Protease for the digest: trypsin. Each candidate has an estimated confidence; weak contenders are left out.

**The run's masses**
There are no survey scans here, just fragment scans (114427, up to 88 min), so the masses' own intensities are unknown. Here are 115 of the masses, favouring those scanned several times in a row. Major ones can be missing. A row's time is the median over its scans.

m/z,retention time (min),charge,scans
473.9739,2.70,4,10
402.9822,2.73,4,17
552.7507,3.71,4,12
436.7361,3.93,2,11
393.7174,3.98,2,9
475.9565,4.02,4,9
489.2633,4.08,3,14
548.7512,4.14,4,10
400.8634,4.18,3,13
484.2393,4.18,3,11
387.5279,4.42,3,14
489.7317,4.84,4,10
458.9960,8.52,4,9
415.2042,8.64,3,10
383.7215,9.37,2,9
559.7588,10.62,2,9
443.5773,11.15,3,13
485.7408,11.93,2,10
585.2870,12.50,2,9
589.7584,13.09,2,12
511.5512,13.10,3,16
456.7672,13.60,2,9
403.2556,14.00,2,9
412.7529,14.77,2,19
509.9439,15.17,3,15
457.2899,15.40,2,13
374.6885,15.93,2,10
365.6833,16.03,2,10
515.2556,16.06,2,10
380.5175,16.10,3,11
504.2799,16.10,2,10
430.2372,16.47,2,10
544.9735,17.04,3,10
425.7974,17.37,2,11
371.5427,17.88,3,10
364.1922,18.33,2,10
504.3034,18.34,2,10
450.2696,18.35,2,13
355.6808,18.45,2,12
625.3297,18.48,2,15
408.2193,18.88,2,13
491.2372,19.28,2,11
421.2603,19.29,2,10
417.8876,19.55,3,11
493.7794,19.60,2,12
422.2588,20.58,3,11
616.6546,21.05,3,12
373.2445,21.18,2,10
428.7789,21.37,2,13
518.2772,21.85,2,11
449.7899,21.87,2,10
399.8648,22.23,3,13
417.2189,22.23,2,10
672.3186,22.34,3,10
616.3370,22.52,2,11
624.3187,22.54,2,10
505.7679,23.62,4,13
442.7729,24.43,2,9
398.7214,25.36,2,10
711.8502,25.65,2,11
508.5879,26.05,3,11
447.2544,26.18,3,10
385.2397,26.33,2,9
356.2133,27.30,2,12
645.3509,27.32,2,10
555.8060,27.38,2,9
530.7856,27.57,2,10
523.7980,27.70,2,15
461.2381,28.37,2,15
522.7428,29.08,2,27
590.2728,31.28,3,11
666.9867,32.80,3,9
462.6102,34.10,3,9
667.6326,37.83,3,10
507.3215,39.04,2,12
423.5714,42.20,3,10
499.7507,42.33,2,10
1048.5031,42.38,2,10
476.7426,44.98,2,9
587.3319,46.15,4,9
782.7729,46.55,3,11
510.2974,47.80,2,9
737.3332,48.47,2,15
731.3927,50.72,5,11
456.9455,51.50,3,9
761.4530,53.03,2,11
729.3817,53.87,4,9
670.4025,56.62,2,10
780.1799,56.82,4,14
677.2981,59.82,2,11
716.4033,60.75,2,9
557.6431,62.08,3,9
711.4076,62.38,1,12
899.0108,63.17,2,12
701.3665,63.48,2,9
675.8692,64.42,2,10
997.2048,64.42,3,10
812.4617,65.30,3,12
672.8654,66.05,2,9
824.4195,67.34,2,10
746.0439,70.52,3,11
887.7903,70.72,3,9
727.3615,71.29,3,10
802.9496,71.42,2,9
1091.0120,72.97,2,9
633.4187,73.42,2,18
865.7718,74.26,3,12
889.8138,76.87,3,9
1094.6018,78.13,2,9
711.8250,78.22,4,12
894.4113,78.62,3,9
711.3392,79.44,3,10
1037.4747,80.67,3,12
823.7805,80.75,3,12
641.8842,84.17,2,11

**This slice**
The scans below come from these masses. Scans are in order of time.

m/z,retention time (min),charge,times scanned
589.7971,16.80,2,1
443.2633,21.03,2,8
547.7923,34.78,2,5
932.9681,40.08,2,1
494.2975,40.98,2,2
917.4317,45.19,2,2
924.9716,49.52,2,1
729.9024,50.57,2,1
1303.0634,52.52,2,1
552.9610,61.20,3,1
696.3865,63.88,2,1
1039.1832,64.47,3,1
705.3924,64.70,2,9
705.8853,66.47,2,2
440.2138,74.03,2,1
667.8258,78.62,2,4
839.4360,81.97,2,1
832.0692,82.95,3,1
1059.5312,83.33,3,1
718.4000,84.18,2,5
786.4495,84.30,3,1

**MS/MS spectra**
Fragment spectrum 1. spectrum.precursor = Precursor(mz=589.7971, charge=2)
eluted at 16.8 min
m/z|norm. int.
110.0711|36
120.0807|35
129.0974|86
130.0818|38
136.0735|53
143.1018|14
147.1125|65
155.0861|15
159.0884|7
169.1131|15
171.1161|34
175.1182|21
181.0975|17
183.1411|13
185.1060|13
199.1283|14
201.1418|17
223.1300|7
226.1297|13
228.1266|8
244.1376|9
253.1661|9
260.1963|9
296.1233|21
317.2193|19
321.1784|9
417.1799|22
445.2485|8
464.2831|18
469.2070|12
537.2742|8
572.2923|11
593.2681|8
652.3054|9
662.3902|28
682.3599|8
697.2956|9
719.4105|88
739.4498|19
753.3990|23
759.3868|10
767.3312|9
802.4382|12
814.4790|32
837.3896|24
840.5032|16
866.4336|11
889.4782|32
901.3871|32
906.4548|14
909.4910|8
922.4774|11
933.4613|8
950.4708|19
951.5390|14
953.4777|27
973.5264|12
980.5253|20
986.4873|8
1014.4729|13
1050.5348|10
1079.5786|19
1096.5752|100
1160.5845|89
Shortlist: {"QPSM[+15.9949]GPTFGIK": "very high"}
Fragment annotation: {"147.1125": "y1", "260.1963": "y2", "317.2193": "y3", "464.2831": "y4", "662.3902": "y6", "719.4105": "y7", "866.4336": "y8", "953.4777": "y9", "1050.5348": "y10", "889.4782": "y9-64", "296.1233": "b3-17", "697.2956": "b7-18", "901.3871": "b9-18", "1014.4729": "b10-18", "120.0807": "Imm-F"}

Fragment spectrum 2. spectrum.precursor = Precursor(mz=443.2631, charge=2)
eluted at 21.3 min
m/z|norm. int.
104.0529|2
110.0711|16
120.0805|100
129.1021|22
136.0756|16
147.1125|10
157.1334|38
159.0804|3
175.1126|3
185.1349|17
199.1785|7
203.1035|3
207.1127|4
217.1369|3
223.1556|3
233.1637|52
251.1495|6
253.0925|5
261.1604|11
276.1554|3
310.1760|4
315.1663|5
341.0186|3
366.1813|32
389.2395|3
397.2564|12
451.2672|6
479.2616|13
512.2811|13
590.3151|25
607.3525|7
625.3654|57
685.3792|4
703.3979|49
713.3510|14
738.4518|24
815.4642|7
Shortlist: {"FLIDHIK": "very low", "FLLDHLK": "very low", "FIIDHLK": "very low"}
I/L variants: identical fragment masses.
Fragment annotation, taking the likeliest candidate: {"147.1125": "y1", "397.2564": "y3", "512.2811": "y4", "625.3654": "y5", "738.4518": "y6", "261.1604": "b2", "129.1021": "y1-18", "607.3525": "y5-18", "233.1637": "a2", "223.1556": "internal-HI-28", "251.1495": "internal-HI", "253.0925": "internal-DH", "479.2616": "internal-LIDH", "110.0711": "Imm-H", "120.0805": "Imm-F"}

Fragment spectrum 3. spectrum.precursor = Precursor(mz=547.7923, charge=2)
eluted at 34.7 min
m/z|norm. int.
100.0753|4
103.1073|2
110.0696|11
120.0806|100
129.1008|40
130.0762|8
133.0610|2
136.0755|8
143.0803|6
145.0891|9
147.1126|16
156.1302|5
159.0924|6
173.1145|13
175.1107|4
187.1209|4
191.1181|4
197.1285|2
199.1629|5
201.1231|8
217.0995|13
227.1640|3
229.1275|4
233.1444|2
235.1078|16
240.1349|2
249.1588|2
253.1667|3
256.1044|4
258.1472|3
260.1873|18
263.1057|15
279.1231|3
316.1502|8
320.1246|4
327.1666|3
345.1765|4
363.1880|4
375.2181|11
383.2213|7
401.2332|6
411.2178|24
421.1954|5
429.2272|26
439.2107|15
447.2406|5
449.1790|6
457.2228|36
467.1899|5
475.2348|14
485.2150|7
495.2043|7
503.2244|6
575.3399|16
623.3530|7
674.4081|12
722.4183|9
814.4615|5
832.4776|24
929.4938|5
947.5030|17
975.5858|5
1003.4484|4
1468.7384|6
Shortlist: {"FDGTVSIDLK": "high"}
Fragment annotation: {"147.1126": "y1", "575.3399": "y5", "674.4081": "y6", "832.4776": "y8", "947.5030": "y9", "263.1057": "b2", "320.1246": "b3", "129.1008": "y1-18", "814.4615": "y8-18", "929.4938": "y9-18", "235.1078": "a2", "240.1349": "internal-GTV-18", "258.1472": "internal-GTV", "316.1502": "internal-SID", "345.1765": "internal-GTVS", "120.0806": "Imm-F"}

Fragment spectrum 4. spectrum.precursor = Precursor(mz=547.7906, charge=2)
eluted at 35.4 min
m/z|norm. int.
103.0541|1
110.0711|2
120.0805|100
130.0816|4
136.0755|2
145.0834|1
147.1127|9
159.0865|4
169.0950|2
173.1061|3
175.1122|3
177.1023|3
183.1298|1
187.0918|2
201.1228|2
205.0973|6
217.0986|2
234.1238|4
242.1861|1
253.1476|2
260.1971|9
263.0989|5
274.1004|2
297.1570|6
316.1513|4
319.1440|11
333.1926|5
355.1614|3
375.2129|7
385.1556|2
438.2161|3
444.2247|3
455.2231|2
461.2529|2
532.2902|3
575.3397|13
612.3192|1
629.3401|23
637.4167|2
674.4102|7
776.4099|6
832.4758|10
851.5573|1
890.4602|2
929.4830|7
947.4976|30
Same precursor as scan 3. Shared peaks include that scan's b2, y1, y5, y6, y8 and y9.
Shortlist: {"FDGTVSIDLK": "high"}
Fragment annotation: {"147.1127": "y1", "260.1971": "y2", "575.3397": "y5", "674.4102": "y6", "832.4758": "y8", "947.4976": "y9", "263.0989": "b2", "242.1861": "y2-18", "201.1228": "internal-TV", "316.1513": "internal-SID", "120.0805": "Imm-F"}

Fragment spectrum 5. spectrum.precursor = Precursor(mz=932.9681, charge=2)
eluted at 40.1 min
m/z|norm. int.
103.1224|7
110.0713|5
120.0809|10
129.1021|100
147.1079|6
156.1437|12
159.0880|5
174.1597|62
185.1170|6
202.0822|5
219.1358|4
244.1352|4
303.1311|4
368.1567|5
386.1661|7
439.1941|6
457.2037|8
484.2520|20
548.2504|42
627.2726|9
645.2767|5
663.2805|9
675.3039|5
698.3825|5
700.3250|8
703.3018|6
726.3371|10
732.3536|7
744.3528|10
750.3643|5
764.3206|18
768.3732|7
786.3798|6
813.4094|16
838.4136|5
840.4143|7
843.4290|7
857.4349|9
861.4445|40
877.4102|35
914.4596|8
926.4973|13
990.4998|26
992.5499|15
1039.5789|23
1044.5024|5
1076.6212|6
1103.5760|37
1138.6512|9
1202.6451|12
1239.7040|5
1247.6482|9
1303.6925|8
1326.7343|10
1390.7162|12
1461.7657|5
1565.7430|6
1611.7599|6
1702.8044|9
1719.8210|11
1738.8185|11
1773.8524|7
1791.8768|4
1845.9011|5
Shortlist: {"SNTTASTVLIITDPM[+15.9949]ER": "very high"}
Fragment annotation: {"548.2504": "y4", "663.2805": "y5", "764.3206": "y6", "877.4102": "y7", "990.4998": "y8", "1103.5760": "y9", "1303.6925": "y11", "1390.7162": "y12", "1461.7657": "y13", "202.0822": "b2", "303.1311": "b3", "1202.6451": "b12", "484.2520": "y4-64", "700.3250": "y6-64", "813.4094": "y7-64", "926.4973": "y8-64", "1039.5789": "y9-64", "1138.6512": "y10-64", "1326.7343": "y12-64", "386.1661": "b4-18", "457.2037": "b5-18", "645.2767": "b7-18", "744.3528": "b8-18", "857.4349": "b9-18"}

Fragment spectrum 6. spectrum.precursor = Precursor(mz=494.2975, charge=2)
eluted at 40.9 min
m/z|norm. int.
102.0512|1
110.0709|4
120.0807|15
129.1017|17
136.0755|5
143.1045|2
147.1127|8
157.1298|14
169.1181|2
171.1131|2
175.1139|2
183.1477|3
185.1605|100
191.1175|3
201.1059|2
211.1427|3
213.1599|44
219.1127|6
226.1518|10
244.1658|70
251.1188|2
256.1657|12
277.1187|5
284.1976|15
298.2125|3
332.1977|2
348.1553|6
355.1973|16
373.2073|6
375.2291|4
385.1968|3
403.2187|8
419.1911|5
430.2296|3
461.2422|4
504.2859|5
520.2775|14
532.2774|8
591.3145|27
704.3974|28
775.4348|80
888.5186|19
Shortlist: {"VLALAFEPK": "very high"}
Fragment annotation: {"147.1127": "y1", "244.1658": "y2", "373.2073": "y3", "520.2775": "y4", "591.3145": "y5", "704.3974": "y6", "775.4348": "y7", "888.5186": "y8", "213.1599": "b2", "284.1976": "b3", "129.1017": "y1-18", "355.1973": "y3-18", "191.1175": "internal-AF-28", "219.1127": "internal-AF", "256.1657": "internal-ALA", "277.1187": "internal-FE", "298.2125": "internal-LAL", "332.1977": "internal-LAF", "348.1553": "internal-AFE", "461.2422": "internal-LAFE", "120.0807": "Imm-F"}

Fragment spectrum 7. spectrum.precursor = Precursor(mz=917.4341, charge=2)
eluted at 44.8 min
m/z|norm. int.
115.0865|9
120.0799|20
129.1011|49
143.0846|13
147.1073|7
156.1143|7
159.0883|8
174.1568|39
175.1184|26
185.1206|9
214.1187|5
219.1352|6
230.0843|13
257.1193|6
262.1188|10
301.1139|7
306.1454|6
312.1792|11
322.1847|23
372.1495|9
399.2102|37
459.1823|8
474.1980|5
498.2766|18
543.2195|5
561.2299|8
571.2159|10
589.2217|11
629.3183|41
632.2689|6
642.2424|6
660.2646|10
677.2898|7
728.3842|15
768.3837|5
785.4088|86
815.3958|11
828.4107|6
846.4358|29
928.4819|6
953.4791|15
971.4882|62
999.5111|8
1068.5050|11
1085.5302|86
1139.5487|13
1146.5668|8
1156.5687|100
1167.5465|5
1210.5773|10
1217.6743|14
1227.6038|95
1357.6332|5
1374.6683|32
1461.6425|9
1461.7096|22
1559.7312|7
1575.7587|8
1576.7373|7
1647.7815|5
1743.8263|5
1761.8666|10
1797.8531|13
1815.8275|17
Shortlist: unknown

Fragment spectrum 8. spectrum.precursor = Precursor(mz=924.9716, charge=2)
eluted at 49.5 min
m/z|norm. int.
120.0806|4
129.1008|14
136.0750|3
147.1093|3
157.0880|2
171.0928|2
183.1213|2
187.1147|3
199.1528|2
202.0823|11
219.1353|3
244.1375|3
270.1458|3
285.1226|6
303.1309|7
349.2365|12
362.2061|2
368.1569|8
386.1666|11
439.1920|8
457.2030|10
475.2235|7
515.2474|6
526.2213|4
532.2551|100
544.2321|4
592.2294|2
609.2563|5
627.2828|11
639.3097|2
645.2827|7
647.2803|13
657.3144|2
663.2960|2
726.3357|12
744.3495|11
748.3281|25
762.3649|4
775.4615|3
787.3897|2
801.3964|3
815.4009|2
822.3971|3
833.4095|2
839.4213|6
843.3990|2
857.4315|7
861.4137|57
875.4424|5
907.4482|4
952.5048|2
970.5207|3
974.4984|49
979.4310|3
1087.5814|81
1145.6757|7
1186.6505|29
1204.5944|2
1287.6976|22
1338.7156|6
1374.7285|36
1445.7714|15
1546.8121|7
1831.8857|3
Relative to scan 5, this peptide measures about 15.99 Da lighter. Shared peaks include scan 5's b2 and b3. Moved by the same mass: that scan's y4 to 532.2551, y5 to 647.2803, y6 to 748.3281, y7 to 861.4137, y8 to 974.4984.
Shortlist: {"SNTTASTVLIITDPMER": "very high"}
Fragment annotation: {"532.2551": "y4", "647.2803": "y5", "748.3281": "y6", "861.4137": "y7", "974.4984": "y8", "1087.5814": "y9", "1186.6505": "y10", "1287.6976": "y11", "1374.7285": "y12", "1445.7714": "y13", "1546.8121": "y14", "202.0823": "b2", "303.1309": "b3", "663.2960": "b7", "762.3649": "b8", "875.4424": "b9", "843.3990": "y7-18", "285.1226": "b3-18", "386.1666": "b4-18", "457.2030": "b5-18", "544.2321": "b6-18", "645.2827": "b7-18", "744.3495": "b8-18", "857.4315": "b9-18", "970.5207": "b10-18"}

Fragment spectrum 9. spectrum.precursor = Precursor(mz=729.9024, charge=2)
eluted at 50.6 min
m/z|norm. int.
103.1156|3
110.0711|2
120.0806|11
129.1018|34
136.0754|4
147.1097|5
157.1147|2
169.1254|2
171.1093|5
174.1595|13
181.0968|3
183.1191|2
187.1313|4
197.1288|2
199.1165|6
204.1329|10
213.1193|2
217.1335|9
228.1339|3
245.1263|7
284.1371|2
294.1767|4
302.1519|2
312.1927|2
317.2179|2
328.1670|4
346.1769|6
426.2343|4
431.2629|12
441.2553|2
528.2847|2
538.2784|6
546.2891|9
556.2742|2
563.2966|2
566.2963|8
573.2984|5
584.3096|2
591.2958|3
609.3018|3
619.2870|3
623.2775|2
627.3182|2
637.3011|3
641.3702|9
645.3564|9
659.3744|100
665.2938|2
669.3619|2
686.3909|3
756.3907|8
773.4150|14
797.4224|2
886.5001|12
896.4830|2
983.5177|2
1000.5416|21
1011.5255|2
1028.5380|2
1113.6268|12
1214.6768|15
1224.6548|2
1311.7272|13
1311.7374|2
Shortlist: {"FPTLNIQVDGGLGK": "very high"}
Fragment annotation: {"204.1329": "y2", "317.2179": "y3", "431.2629": "y5", "546.2891": "y6", "645.3564": "y7", "773.4150": "y8", "886.5001": "y9", "1000.5416": "y10", "1113.6268": "y11", "1214.6768": "y12", "1311.7272": "y13", "245.1263": "b2", "346.1769": "b3", "573.2984": "b5", "686.3909": "b6", "1028.5380": "b9", "129.1018": "y1-18", "528.2847": "y6-18", "756.3907": "y8-17", "983.5177": "y10-17", "328.1670": "b3-18", "441.2553": "b4-18", "556.2742": "b5-17", "669.3619": "b6-17", "797.4224": "b7-17", "896.4830": "b8-17", "1011.5255": "b9-17", "217.1335": "a2", "228.1339": "internal-LN", "312.1927": "internal-PTL", "426.2343": "internal-PTLN", "120.0806": "Imm-F"}

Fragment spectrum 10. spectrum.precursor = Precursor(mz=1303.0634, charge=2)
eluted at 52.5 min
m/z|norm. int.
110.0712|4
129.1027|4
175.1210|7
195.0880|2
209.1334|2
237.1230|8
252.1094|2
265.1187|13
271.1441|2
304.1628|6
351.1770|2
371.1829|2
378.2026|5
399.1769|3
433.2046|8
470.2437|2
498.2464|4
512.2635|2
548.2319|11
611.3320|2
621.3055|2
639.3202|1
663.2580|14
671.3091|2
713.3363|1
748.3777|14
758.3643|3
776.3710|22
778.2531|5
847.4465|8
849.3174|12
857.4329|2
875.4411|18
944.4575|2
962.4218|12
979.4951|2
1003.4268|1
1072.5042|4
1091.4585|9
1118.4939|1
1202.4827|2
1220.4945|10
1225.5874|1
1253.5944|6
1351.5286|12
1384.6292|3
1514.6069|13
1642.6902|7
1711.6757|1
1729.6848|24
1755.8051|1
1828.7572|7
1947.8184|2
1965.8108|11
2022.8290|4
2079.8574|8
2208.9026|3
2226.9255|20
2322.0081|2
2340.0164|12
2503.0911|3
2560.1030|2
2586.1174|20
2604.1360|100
Shortlist: {"TYIFGGHVSQYMEELADDDEER with an M+1 precursor": "very high"}
Fragment annotation: {"175.1210": "y1", "304.1628": "y2", "433.2046": "y3", "548.2319": "y4", "663.2580": "y5", "849.3174": "y7", "1091.4585": "y9", "1220.4945": "y10", "1351.5286": "y11", "1514.6069": "y12", "1729.6848": "y14", "1828.7572": "y15", "1965.8108": "y16", "2022.8290": "y17", "2079.8574": "y18", "2226.9255": "y19", "2340.0164": "y20", "2503.0911": "y21", "265.1187": "b2", "378.2026": "b3", "639.3202": "b6", "776.3710": "b7", "875.4411": "b8", "1253.5944": "b11", "1384.6292": "b12", "1755.8051": "b15", "1202.4827": "y10-18", "1711.6757": "y14-18", "1947.8184": "y16-18", "2208.9026": "y19-18", "2322.0081": "y20-18", "621.3055": "b6-18", "758.3643": "b7-18", "857.4329": "b8-18", "944.4575": "b9-18", "237.1230": "a2", "748.3777": "a7", "847.4465": "a8", "2604.1360": "precursor", "195.0880": "internal-GH", "252.1094": "internal-GGH", "351.1770": "internal-GGHV", "399.1769": "internal-FGGH", "110.0712": "Imm-H"}

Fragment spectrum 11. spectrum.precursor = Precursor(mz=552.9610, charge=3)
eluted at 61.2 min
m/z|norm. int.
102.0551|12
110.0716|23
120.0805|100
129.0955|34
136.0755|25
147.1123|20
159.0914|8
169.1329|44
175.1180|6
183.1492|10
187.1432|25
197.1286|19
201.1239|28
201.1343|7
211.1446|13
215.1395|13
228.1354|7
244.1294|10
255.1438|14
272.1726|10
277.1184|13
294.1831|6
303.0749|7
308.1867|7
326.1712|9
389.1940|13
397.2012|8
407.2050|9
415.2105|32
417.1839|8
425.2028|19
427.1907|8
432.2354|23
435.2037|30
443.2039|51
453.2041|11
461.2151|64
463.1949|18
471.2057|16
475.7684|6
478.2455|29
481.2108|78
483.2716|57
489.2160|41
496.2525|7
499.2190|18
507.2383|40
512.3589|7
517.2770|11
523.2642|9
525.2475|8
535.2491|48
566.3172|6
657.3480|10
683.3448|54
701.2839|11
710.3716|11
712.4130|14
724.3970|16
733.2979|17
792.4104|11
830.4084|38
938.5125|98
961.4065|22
Shortlist: {"TLEELAAVFEAPNPR": "high"}
Fragment annotation: {"175.1180": "y1", "272.1726": "y2", "483.2716": "y4", "683.3448": "y6", "830.4084": "y7", "215.1395": "b2", "657.3480": "b6", "255.1438": "y2-17", "407.2050": "y7-17^2", "197.1286": "b2-18", "326.1712": "b3-18", "710.3716": "b7-18", "187.1432": "a2", "102.0551": "Imm-E", "120.0805": "Imm-F"}

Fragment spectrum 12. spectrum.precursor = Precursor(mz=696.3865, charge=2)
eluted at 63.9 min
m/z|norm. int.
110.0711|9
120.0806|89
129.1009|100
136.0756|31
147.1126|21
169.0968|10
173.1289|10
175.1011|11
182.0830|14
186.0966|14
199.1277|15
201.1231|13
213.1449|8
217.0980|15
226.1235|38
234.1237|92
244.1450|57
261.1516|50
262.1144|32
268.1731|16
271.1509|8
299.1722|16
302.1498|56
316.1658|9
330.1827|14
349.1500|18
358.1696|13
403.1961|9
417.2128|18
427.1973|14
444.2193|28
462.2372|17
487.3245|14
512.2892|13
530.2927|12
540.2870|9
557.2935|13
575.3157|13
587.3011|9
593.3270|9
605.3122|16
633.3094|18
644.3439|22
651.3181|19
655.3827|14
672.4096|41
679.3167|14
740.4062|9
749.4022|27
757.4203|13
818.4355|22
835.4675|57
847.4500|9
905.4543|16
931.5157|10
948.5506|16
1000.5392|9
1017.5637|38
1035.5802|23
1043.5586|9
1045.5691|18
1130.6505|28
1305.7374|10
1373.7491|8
Shortlist: {"NFLS[-18.0106]LYGQLLNK": "high"}
Fragment annotation: {"147.1126": "y1", "261.1516": "y2", "487.3245": "y4", "672.4096": "y6", "835.4675": "y7", "948.5506": "y8", "1017.5637": "y9", "1130.6505": "y10", "262.1144": "b2", "444.2193": "b4", "905.4543": "b8", "129.1009": "y1-18", "655.3827": "y6-17", "818.4355": "y7-17", "931.5157": "y8-17", "358.1696": "b3-17", "427.1973": "b4-17", "540.2870": "b5-17", "1000.5392": "b9-18", "234.1237": "a2", "299.1722": "internal-GQL", "330.1827": "internal-FLS[-18.0106]", "349.1500": "internal-YGQ", "403.1961": "internal-S[-18.0106]LYG", "462.2372": "internal-LYGQ", "120.0806": "Imm-F", "136.0756": "Imm-Y"}

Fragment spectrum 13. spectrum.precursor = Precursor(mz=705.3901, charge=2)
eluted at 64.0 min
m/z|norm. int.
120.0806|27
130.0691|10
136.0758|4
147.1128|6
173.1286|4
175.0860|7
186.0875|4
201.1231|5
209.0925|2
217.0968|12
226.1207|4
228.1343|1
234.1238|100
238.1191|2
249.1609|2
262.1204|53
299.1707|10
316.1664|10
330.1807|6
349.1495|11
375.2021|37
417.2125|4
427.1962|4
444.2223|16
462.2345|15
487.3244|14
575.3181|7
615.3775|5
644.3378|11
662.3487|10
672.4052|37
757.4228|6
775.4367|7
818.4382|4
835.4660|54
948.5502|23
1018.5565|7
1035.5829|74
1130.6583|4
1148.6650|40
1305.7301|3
Compared with scan 12, this peptide measures about 18.01 Da heavier. The peaks in common include that scan's b2, y1, y4, y6, y7 and y8. Moved by the same mass: scan 12's b4 to 462.2345, y9 to 1035.5829, y10 to 1148.6650.
Shortlist: {"NFLSLYGQLLNK": "very high"}
Fragment annotation: {"147.1128": "y1", "487.3244": "y4", "615.3775": "y5", "672.4052": "y6", "835.4660": "y7", "948.5502": "y8", "1035.5829": "y9", "1148.6650": "y10", "262.1204": "b2", "375.2021": "b3", "462.2345": "b4", "575.3181": "b5", "818.4382": "y7-17", "1018.5565": "y9-17", "1130.6583": "y10-18", "444.2223": "b4-18", "234.1238": "a2", "173.1286": "internal-LS-28", "186.0875": "internal-GQ", "201.1231": "internal-LS", "228.1343": "internal-LN", "299.1707": "internal-GQL", "349.1495": "internal-YGQ", "120.0806": "Imm-F", "136.0758": "Imm-Y"}

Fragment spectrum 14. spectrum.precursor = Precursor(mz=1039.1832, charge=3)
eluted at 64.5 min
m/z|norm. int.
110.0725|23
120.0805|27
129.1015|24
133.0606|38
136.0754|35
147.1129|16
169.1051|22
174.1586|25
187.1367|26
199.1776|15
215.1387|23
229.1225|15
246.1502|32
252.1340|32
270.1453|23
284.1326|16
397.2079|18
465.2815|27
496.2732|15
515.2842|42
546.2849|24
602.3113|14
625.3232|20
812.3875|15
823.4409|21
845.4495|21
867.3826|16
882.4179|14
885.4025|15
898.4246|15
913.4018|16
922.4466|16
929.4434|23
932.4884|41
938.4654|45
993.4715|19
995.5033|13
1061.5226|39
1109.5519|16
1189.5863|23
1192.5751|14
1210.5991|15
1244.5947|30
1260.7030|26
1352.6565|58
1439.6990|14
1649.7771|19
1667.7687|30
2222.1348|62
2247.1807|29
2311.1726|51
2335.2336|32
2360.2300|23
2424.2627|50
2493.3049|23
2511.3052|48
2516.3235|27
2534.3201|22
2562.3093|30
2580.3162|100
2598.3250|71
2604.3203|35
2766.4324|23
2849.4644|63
Shortlist: {"LLPQSNTTLSSFSTDGIYQESWIDNAVK with an M+1 precursor": "high"}
Fragment annotation: {"147.1129": "y1", "546.2849": "y5", "845.4495": "y7", "932.4884": "y8", "1061.5226": "y9", "1189.5863": "y10", "1352.6565": "y11", "1649.7771": "b16", "129.1015": "y1-18", "199.1776": "a2", "120.0805": "Imm-F", "136.0754": "Imm-Y"}

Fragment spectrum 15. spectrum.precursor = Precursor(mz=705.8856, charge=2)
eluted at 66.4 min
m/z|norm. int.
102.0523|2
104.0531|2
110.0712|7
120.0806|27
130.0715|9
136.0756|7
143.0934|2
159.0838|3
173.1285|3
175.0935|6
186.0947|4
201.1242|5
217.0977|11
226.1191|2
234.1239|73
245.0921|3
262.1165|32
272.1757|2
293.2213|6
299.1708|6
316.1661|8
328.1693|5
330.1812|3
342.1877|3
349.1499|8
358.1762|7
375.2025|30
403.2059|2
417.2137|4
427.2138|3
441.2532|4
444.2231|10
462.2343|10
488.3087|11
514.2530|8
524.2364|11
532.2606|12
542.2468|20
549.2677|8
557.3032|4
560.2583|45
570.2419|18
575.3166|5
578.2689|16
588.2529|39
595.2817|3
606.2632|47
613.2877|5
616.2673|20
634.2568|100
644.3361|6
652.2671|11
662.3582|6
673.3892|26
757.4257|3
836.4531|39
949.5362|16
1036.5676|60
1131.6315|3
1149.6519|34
Relative to scan 13, the neutral mass is about 0.99 Da heavier. The peaks in common include that scan's b2, b3, b4 and b5. Moved by the same mass: that scan's y4 to 488.3087, y6 to 673.3892, y7 to 836.4531, y8 to 949.5362, y9 to 1036.5676.
Shortlist: {"NFLSLYGQLLN[+0.9840]K": "high"}
Fragment annotation: {"488.3087": "y4", "673.3892": "y6", "836.4531": "y7", "949.5362": "y8", "1036.5676": "y9", "262.1165": "b2", "375.2025": "b3", "462.2343": "b4", "575.3166": "b5", "245.0921": "b2-17", "358.1762": "b3-17", "444.2231": "b4-18", "557.3032": "b5-18", "234.1239": "a2", "173.1285": "internal-LS-28", "201.1242": "internal-LS", "299.1708": "internal-GQL", "349.1499": "internal-YGQ", "120.0806": "Imm-F", "136.0756": "Imm-Y"}

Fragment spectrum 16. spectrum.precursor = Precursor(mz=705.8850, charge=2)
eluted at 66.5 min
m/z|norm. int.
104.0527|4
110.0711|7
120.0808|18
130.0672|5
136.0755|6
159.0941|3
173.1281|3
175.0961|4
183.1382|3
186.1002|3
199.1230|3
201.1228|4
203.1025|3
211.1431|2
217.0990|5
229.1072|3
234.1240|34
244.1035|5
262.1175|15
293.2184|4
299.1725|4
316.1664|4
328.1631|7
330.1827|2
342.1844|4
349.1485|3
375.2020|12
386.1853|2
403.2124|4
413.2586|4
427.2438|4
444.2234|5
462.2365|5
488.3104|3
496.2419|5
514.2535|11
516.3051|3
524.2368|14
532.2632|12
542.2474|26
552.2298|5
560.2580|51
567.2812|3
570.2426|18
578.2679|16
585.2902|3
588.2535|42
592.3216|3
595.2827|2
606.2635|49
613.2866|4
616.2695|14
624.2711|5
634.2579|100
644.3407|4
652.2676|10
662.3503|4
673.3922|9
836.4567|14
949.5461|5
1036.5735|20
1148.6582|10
Same precursor as scan 15 and at about the same time. Shared peaks include scan 15's b2, b3, b4, y4, y6, y7, y8 and y9.
Shortlist: {"NFLSLYGQLLN[+0.9840]K": "moderate"}
Fragment annotation: {"488.3104": "y4", "673.3922": "y6", "836.4567": "y7", "949.5461": "y8", "1036.5735": "y9", "262.1175": "b2", "375.2020": "b3", "462.2365": "b4", "444.2234": "b4-18", "234.1240": "a2", "299.1725": "internal-GQL", "120.0808": "Imm-F", "136.0755": "Imm-Y"}

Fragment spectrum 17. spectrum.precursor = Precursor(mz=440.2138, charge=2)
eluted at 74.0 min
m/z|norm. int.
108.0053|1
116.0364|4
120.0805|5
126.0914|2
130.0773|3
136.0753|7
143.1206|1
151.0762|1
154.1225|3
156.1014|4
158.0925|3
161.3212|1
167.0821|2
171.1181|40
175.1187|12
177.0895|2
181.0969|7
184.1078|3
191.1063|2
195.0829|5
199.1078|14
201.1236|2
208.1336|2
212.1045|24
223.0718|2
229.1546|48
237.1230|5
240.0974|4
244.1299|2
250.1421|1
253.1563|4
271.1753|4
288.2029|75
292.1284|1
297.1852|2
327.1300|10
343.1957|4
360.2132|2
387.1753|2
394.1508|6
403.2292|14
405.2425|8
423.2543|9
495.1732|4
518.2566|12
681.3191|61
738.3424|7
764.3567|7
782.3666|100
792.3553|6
Shortlist: {"PTYDDLR": "very high"}
Fragment annotation: {"175.1187": "y1", "288.2029": "y2", "403.2292": "y3", "518.2566": "y4", "681.3191": "y5", "782.3666": "y6", "199.1078": "b2", "158.0925": "y1-17", "271.1753": "y2-17", "764.3567": "y6-18", "181.0969": "b2-18", "495.1732": "internal-TYDD", "136.0753": "Imm-Y"}

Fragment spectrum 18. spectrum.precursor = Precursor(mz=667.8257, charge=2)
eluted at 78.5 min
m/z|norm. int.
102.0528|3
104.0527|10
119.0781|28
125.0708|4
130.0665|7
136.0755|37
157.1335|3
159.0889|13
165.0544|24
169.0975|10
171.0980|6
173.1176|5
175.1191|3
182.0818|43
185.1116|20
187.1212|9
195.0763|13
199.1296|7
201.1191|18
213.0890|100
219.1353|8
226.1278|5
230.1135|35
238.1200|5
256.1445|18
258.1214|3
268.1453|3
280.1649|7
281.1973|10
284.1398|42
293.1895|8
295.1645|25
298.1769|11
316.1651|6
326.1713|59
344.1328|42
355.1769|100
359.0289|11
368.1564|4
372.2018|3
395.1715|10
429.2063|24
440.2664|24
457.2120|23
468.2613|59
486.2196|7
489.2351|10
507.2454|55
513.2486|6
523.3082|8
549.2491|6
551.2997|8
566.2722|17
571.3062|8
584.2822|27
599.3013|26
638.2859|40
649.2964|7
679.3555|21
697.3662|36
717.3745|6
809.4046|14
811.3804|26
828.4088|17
Shortlist: {"TQPWAIMPDLY": "very high"}
Fragment annotation: {"182.0818": "y1", "295.1645": "y2", "507.2454": "y4", "638.2859": "y5", "230.1135": "b2", "513.2486": "b4", "584.2822": "b5", "697.3662": "b6", "828.4088": "b7", "489.2351": "y4-18", "213.0890": "b2-17", "566.2722": "b5-18", "679.3555": "b6-18", "811.3804": "b7-17", "256.1445": "internal-PW-28", "258.1214": "internal-WA", "284.1398": "internal-PW", "326.1713": "internal-PDL", "355.1769": "internal-PWA", "457.2120": "internal-IMPD", "468.2613": "internal-PWAI", "599.3013": "internal-PWAIM", "104.0527": "Imm-M", "136.0755": "Imm-Y", "159.0889": "Imm-W"}

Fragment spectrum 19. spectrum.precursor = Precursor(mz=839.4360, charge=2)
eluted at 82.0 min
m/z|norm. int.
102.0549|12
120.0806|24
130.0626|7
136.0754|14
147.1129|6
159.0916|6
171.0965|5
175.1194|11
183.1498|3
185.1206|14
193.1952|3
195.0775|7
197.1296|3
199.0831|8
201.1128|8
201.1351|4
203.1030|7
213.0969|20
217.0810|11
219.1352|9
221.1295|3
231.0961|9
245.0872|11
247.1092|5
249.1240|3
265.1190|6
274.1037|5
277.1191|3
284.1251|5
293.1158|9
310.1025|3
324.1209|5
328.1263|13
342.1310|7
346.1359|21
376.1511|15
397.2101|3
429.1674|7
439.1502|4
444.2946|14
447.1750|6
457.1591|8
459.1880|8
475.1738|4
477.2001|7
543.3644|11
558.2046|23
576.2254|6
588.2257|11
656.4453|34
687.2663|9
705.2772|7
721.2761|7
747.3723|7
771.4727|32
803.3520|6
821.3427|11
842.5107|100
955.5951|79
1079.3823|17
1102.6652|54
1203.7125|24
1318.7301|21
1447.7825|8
Shortlist: {"ETEDTFIADLVVGLR": "very high"}
Fragment annotation: {"175.1194": "y1", "444.2946": "y4", "543.3644": "y5", "656.4453": "y6", "771.4727": "y7", "842.5107": "y8", "955.5951": "y9", "1102.6652": "y10", "1203.7125": "y11", "1318.7301": "y12", "1447.7825": "y13", "231.0961": "b2", "475.1738": "b4", "342.1310": "b3-18", "457.1591": "b4-18", "558.2046": "b5-18", "705.2772": "b6-18", "102.0549": "a1", "203.1030": "a2", "447.1750": "a4", "217.0810": "internal-DT", "221.1295": "internal-TF-28", "249.1240": "internal-TF", "120.0806": "Imm-F"}

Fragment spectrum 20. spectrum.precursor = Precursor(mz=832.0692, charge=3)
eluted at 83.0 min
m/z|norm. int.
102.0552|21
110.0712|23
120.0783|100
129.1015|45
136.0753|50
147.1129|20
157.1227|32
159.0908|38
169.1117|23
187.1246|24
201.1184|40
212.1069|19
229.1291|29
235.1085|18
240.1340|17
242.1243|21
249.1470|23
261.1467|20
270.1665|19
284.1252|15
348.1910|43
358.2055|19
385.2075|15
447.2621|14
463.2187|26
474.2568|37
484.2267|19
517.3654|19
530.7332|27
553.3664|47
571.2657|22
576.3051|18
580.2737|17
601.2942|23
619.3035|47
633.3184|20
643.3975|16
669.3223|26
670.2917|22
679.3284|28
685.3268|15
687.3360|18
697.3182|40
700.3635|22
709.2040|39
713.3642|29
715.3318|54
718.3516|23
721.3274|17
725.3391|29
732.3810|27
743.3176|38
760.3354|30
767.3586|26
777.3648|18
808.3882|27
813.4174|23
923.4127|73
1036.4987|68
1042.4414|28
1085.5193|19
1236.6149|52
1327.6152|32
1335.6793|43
Shortlist: {"ERDEEATQTVVSILDEVEEFR": "high"}
Fragment annotation: {"580.2737": "y4", "808.3882": "y6", "923.4127": "y7", "1036.4987": "y8", "1236.6149": "y10", "1335.6793": "y11", "530.7332": "b9^2", "1042.4414": "b9-18", "571.2657": "b10-18^2", "1327.6152": "b12-18", "102.0552": "a1"}

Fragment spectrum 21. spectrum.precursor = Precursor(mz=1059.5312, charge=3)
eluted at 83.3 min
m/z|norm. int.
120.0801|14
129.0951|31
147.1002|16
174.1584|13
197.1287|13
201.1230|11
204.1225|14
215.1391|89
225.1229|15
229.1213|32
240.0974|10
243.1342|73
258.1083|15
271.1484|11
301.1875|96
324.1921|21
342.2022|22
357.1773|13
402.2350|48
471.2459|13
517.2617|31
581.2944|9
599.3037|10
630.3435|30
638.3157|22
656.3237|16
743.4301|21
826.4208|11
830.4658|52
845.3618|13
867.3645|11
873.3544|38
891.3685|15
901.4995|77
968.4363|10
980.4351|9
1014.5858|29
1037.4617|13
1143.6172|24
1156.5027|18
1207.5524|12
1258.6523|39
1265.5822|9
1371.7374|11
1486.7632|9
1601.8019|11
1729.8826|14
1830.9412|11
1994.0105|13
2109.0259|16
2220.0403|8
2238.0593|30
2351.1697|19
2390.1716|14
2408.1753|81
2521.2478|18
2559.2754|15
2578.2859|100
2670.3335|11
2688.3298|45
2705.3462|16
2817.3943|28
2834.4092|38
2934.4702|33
Shortlist: {"EIVEQGLGIEDYTKDDIDEIASLIDTPGK": "very high"}
Fragment annotation: {"301.1875": "y3", "402.2350": "y4", "517.2617": "y5", "630.3435": "y6", "743.4301": "y7", "830.4658": "y8", "901.4995": "y9", "1014.5858": "y10", "1143.6172": "y11", "1258.6523": "y12", "1371.7374": "y13", "1486.7632": "y14", "1601.8019": "y15", "1729.8826": "y16", "1830.9412": "y17", "1994.0105": "y18", "2109.0259": "y19", "2238.0593": "y20", "2351.1697": "y21", "2408.1753": "y22", "2521.2478": "y23", "2578.2859": "y24", "2934.4702": "y27", "243.1342": "b2", "342.2022": "b3", "471.2459": "b4", "599.3037": "b5", "656.3237": "b6", "826.4208": "b8", "2220.0403": "y20-18", "2390.1716": "y22-18", "2688.3298": "y25-18", "2817.3943": "y26-18", "225.1229": "b2-18", "324.1921": "b3-18", "581.2944": "b5-18", "638.3157": "b6-18", "215.1391": "a2", "201.1230": "internal-SL", "240.0974": "internal-EQ-18", "258.1083": "internal-EQ", "357.1773": "internal-VEQ"}

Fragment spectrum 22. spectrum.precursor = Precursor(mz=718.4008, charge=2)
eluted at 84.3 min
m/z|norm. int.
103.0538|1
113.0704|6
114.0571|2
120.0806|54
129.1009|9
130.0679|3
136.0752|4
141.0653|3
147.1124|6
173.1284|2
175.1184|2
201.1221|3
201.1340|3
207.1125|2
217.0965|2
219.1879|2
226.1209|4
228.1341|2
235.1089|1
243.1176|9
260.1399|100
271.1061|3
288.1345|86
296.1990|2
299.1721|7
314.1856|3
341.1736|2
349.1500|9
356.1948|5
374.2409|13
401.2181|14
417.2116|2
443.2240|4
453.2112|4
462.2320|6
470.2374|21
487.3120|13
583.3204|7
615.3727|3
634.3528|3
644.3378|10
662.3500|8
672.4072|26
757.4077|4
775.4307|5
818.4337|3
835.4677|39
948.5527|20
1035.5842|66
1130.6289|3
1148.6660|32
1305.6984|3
Against scan 13, the neutral mass is about 26.02 Da heavier. Recurring here: that scan's y1, y6, y7, y8, y9 and y10. Moved by the same mass: scan 13's b2 to 288.1345, b3 to 401.2181.
Shortlist: {"[+26.0157]-NFLSLYGQLLNK": "high"}
Fragment annotation: {"147.1124": "y1", "374.2409": "y3", "672.4072": "y6", "835.4677": "y7", "948.5527": "y8", "1035.5842": "y9", "1148.6660": "y10", "141.0653": "b1", "288.1345": "b2", "401.2181": "b3", "129.1009": "y1-18", "818.4337": "y7-17", "271.1061": "b2-17", "470.2374": "b4-18", "583.3204": "b5-18", "113.0704": "a1", "260.1399": "a2", "173.1284": "internal-LS-28", "201.1221": "internal-LS", "228.1341": "internal-LN", "299.1721": "internal-GQL", "349.1500": "internal-YGQ", "462.2320": "internal-LYGQ", "120.0806": "Imm-F", "136.0752": "Imm-Y"}

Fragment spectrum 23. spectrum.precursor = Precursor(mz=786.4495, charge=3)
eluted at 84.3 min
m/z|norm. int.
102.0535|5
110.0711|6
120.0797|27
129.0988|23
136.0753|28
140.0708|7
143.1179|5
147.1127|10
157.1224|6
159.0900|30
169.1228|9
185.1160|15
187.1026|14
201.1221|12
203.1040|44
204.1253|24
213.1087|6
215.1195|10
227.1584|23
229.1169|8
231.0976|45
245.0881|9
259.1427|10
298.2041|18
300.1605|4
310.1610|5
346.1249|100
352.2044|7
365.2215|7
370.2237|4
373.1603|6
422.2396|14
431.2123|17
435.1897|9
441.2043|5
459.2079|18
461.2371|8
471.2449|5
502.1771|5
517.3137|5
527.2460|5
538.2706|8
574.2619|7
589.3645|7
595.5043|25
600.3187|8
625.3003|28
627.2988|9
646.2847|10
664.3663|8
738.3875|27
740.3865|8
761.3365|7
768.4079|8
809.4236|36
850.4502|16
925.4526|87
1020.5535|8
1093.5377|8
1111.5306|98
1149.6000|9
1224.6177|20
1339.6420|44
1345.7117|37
Shortlist: {"LLALTEAAKVPVEGIWADIFAK with an M+2 precursor": "moderate"}
Fragment annotation: {"147.1127": "y1", "365.2215": "y3", "664.3663": "y6", "850.4502": "y7", "1020.5535": "y9", "1149.6000": "y10", "1345.7117": "y12", "201.1221": "y2-17", "120.0797": "Imm-F", "159.0900": "Imm-W"}

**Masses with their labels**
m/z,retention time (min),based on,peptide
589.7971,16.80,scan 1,QPSM[+15.9949]GPTFGIK
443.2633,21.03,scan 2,FLIDHIK (I or L uncertain)
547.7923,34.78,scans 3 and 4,FDGTVSIDLK
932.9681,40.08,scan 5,SNTTASTVLIITDPM[+15.9949]ER
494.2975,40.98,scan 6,VLALAFEPK
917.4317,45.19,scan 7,no label
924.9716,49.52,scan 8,SNTTASTVLIITDPMER
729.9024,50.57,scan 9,FPTLNIQVDGGLGK
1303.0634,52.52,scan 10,TYIFGGHVSQYMEELADDDEER with an M+1 precursor
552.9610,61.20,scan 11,TLEELAAVFEAPNPR
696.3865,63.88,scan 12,NFLS[-18.0106]LYGQLLNK
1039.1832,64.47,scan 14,LLPQSNTTLSSFSTDGIYQESWIDNAVK with an M+1 precursor
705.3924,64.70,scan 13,NFLSLYGQLLNK
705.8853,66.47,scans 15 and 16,NFLSLYGQLLN[+0.9840]K
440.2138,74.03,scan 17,PTYDDLR
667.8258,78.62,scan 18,TQPWAIMPDLY
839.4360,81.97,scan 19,ETEDTFIADLVVGLR
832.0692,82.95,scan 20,ERDEEATQTVVSILDEVEEFR
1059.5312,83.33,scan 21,EIVEQGLGIEDYTKDDIDEIASLIDTPGK
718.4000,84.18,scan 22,[+26.0157]-NFLSLYGQLLNK
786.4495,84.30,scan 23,LLALTEAAKVPVEGIWADIFAK with an M+2 precursor (uncertain)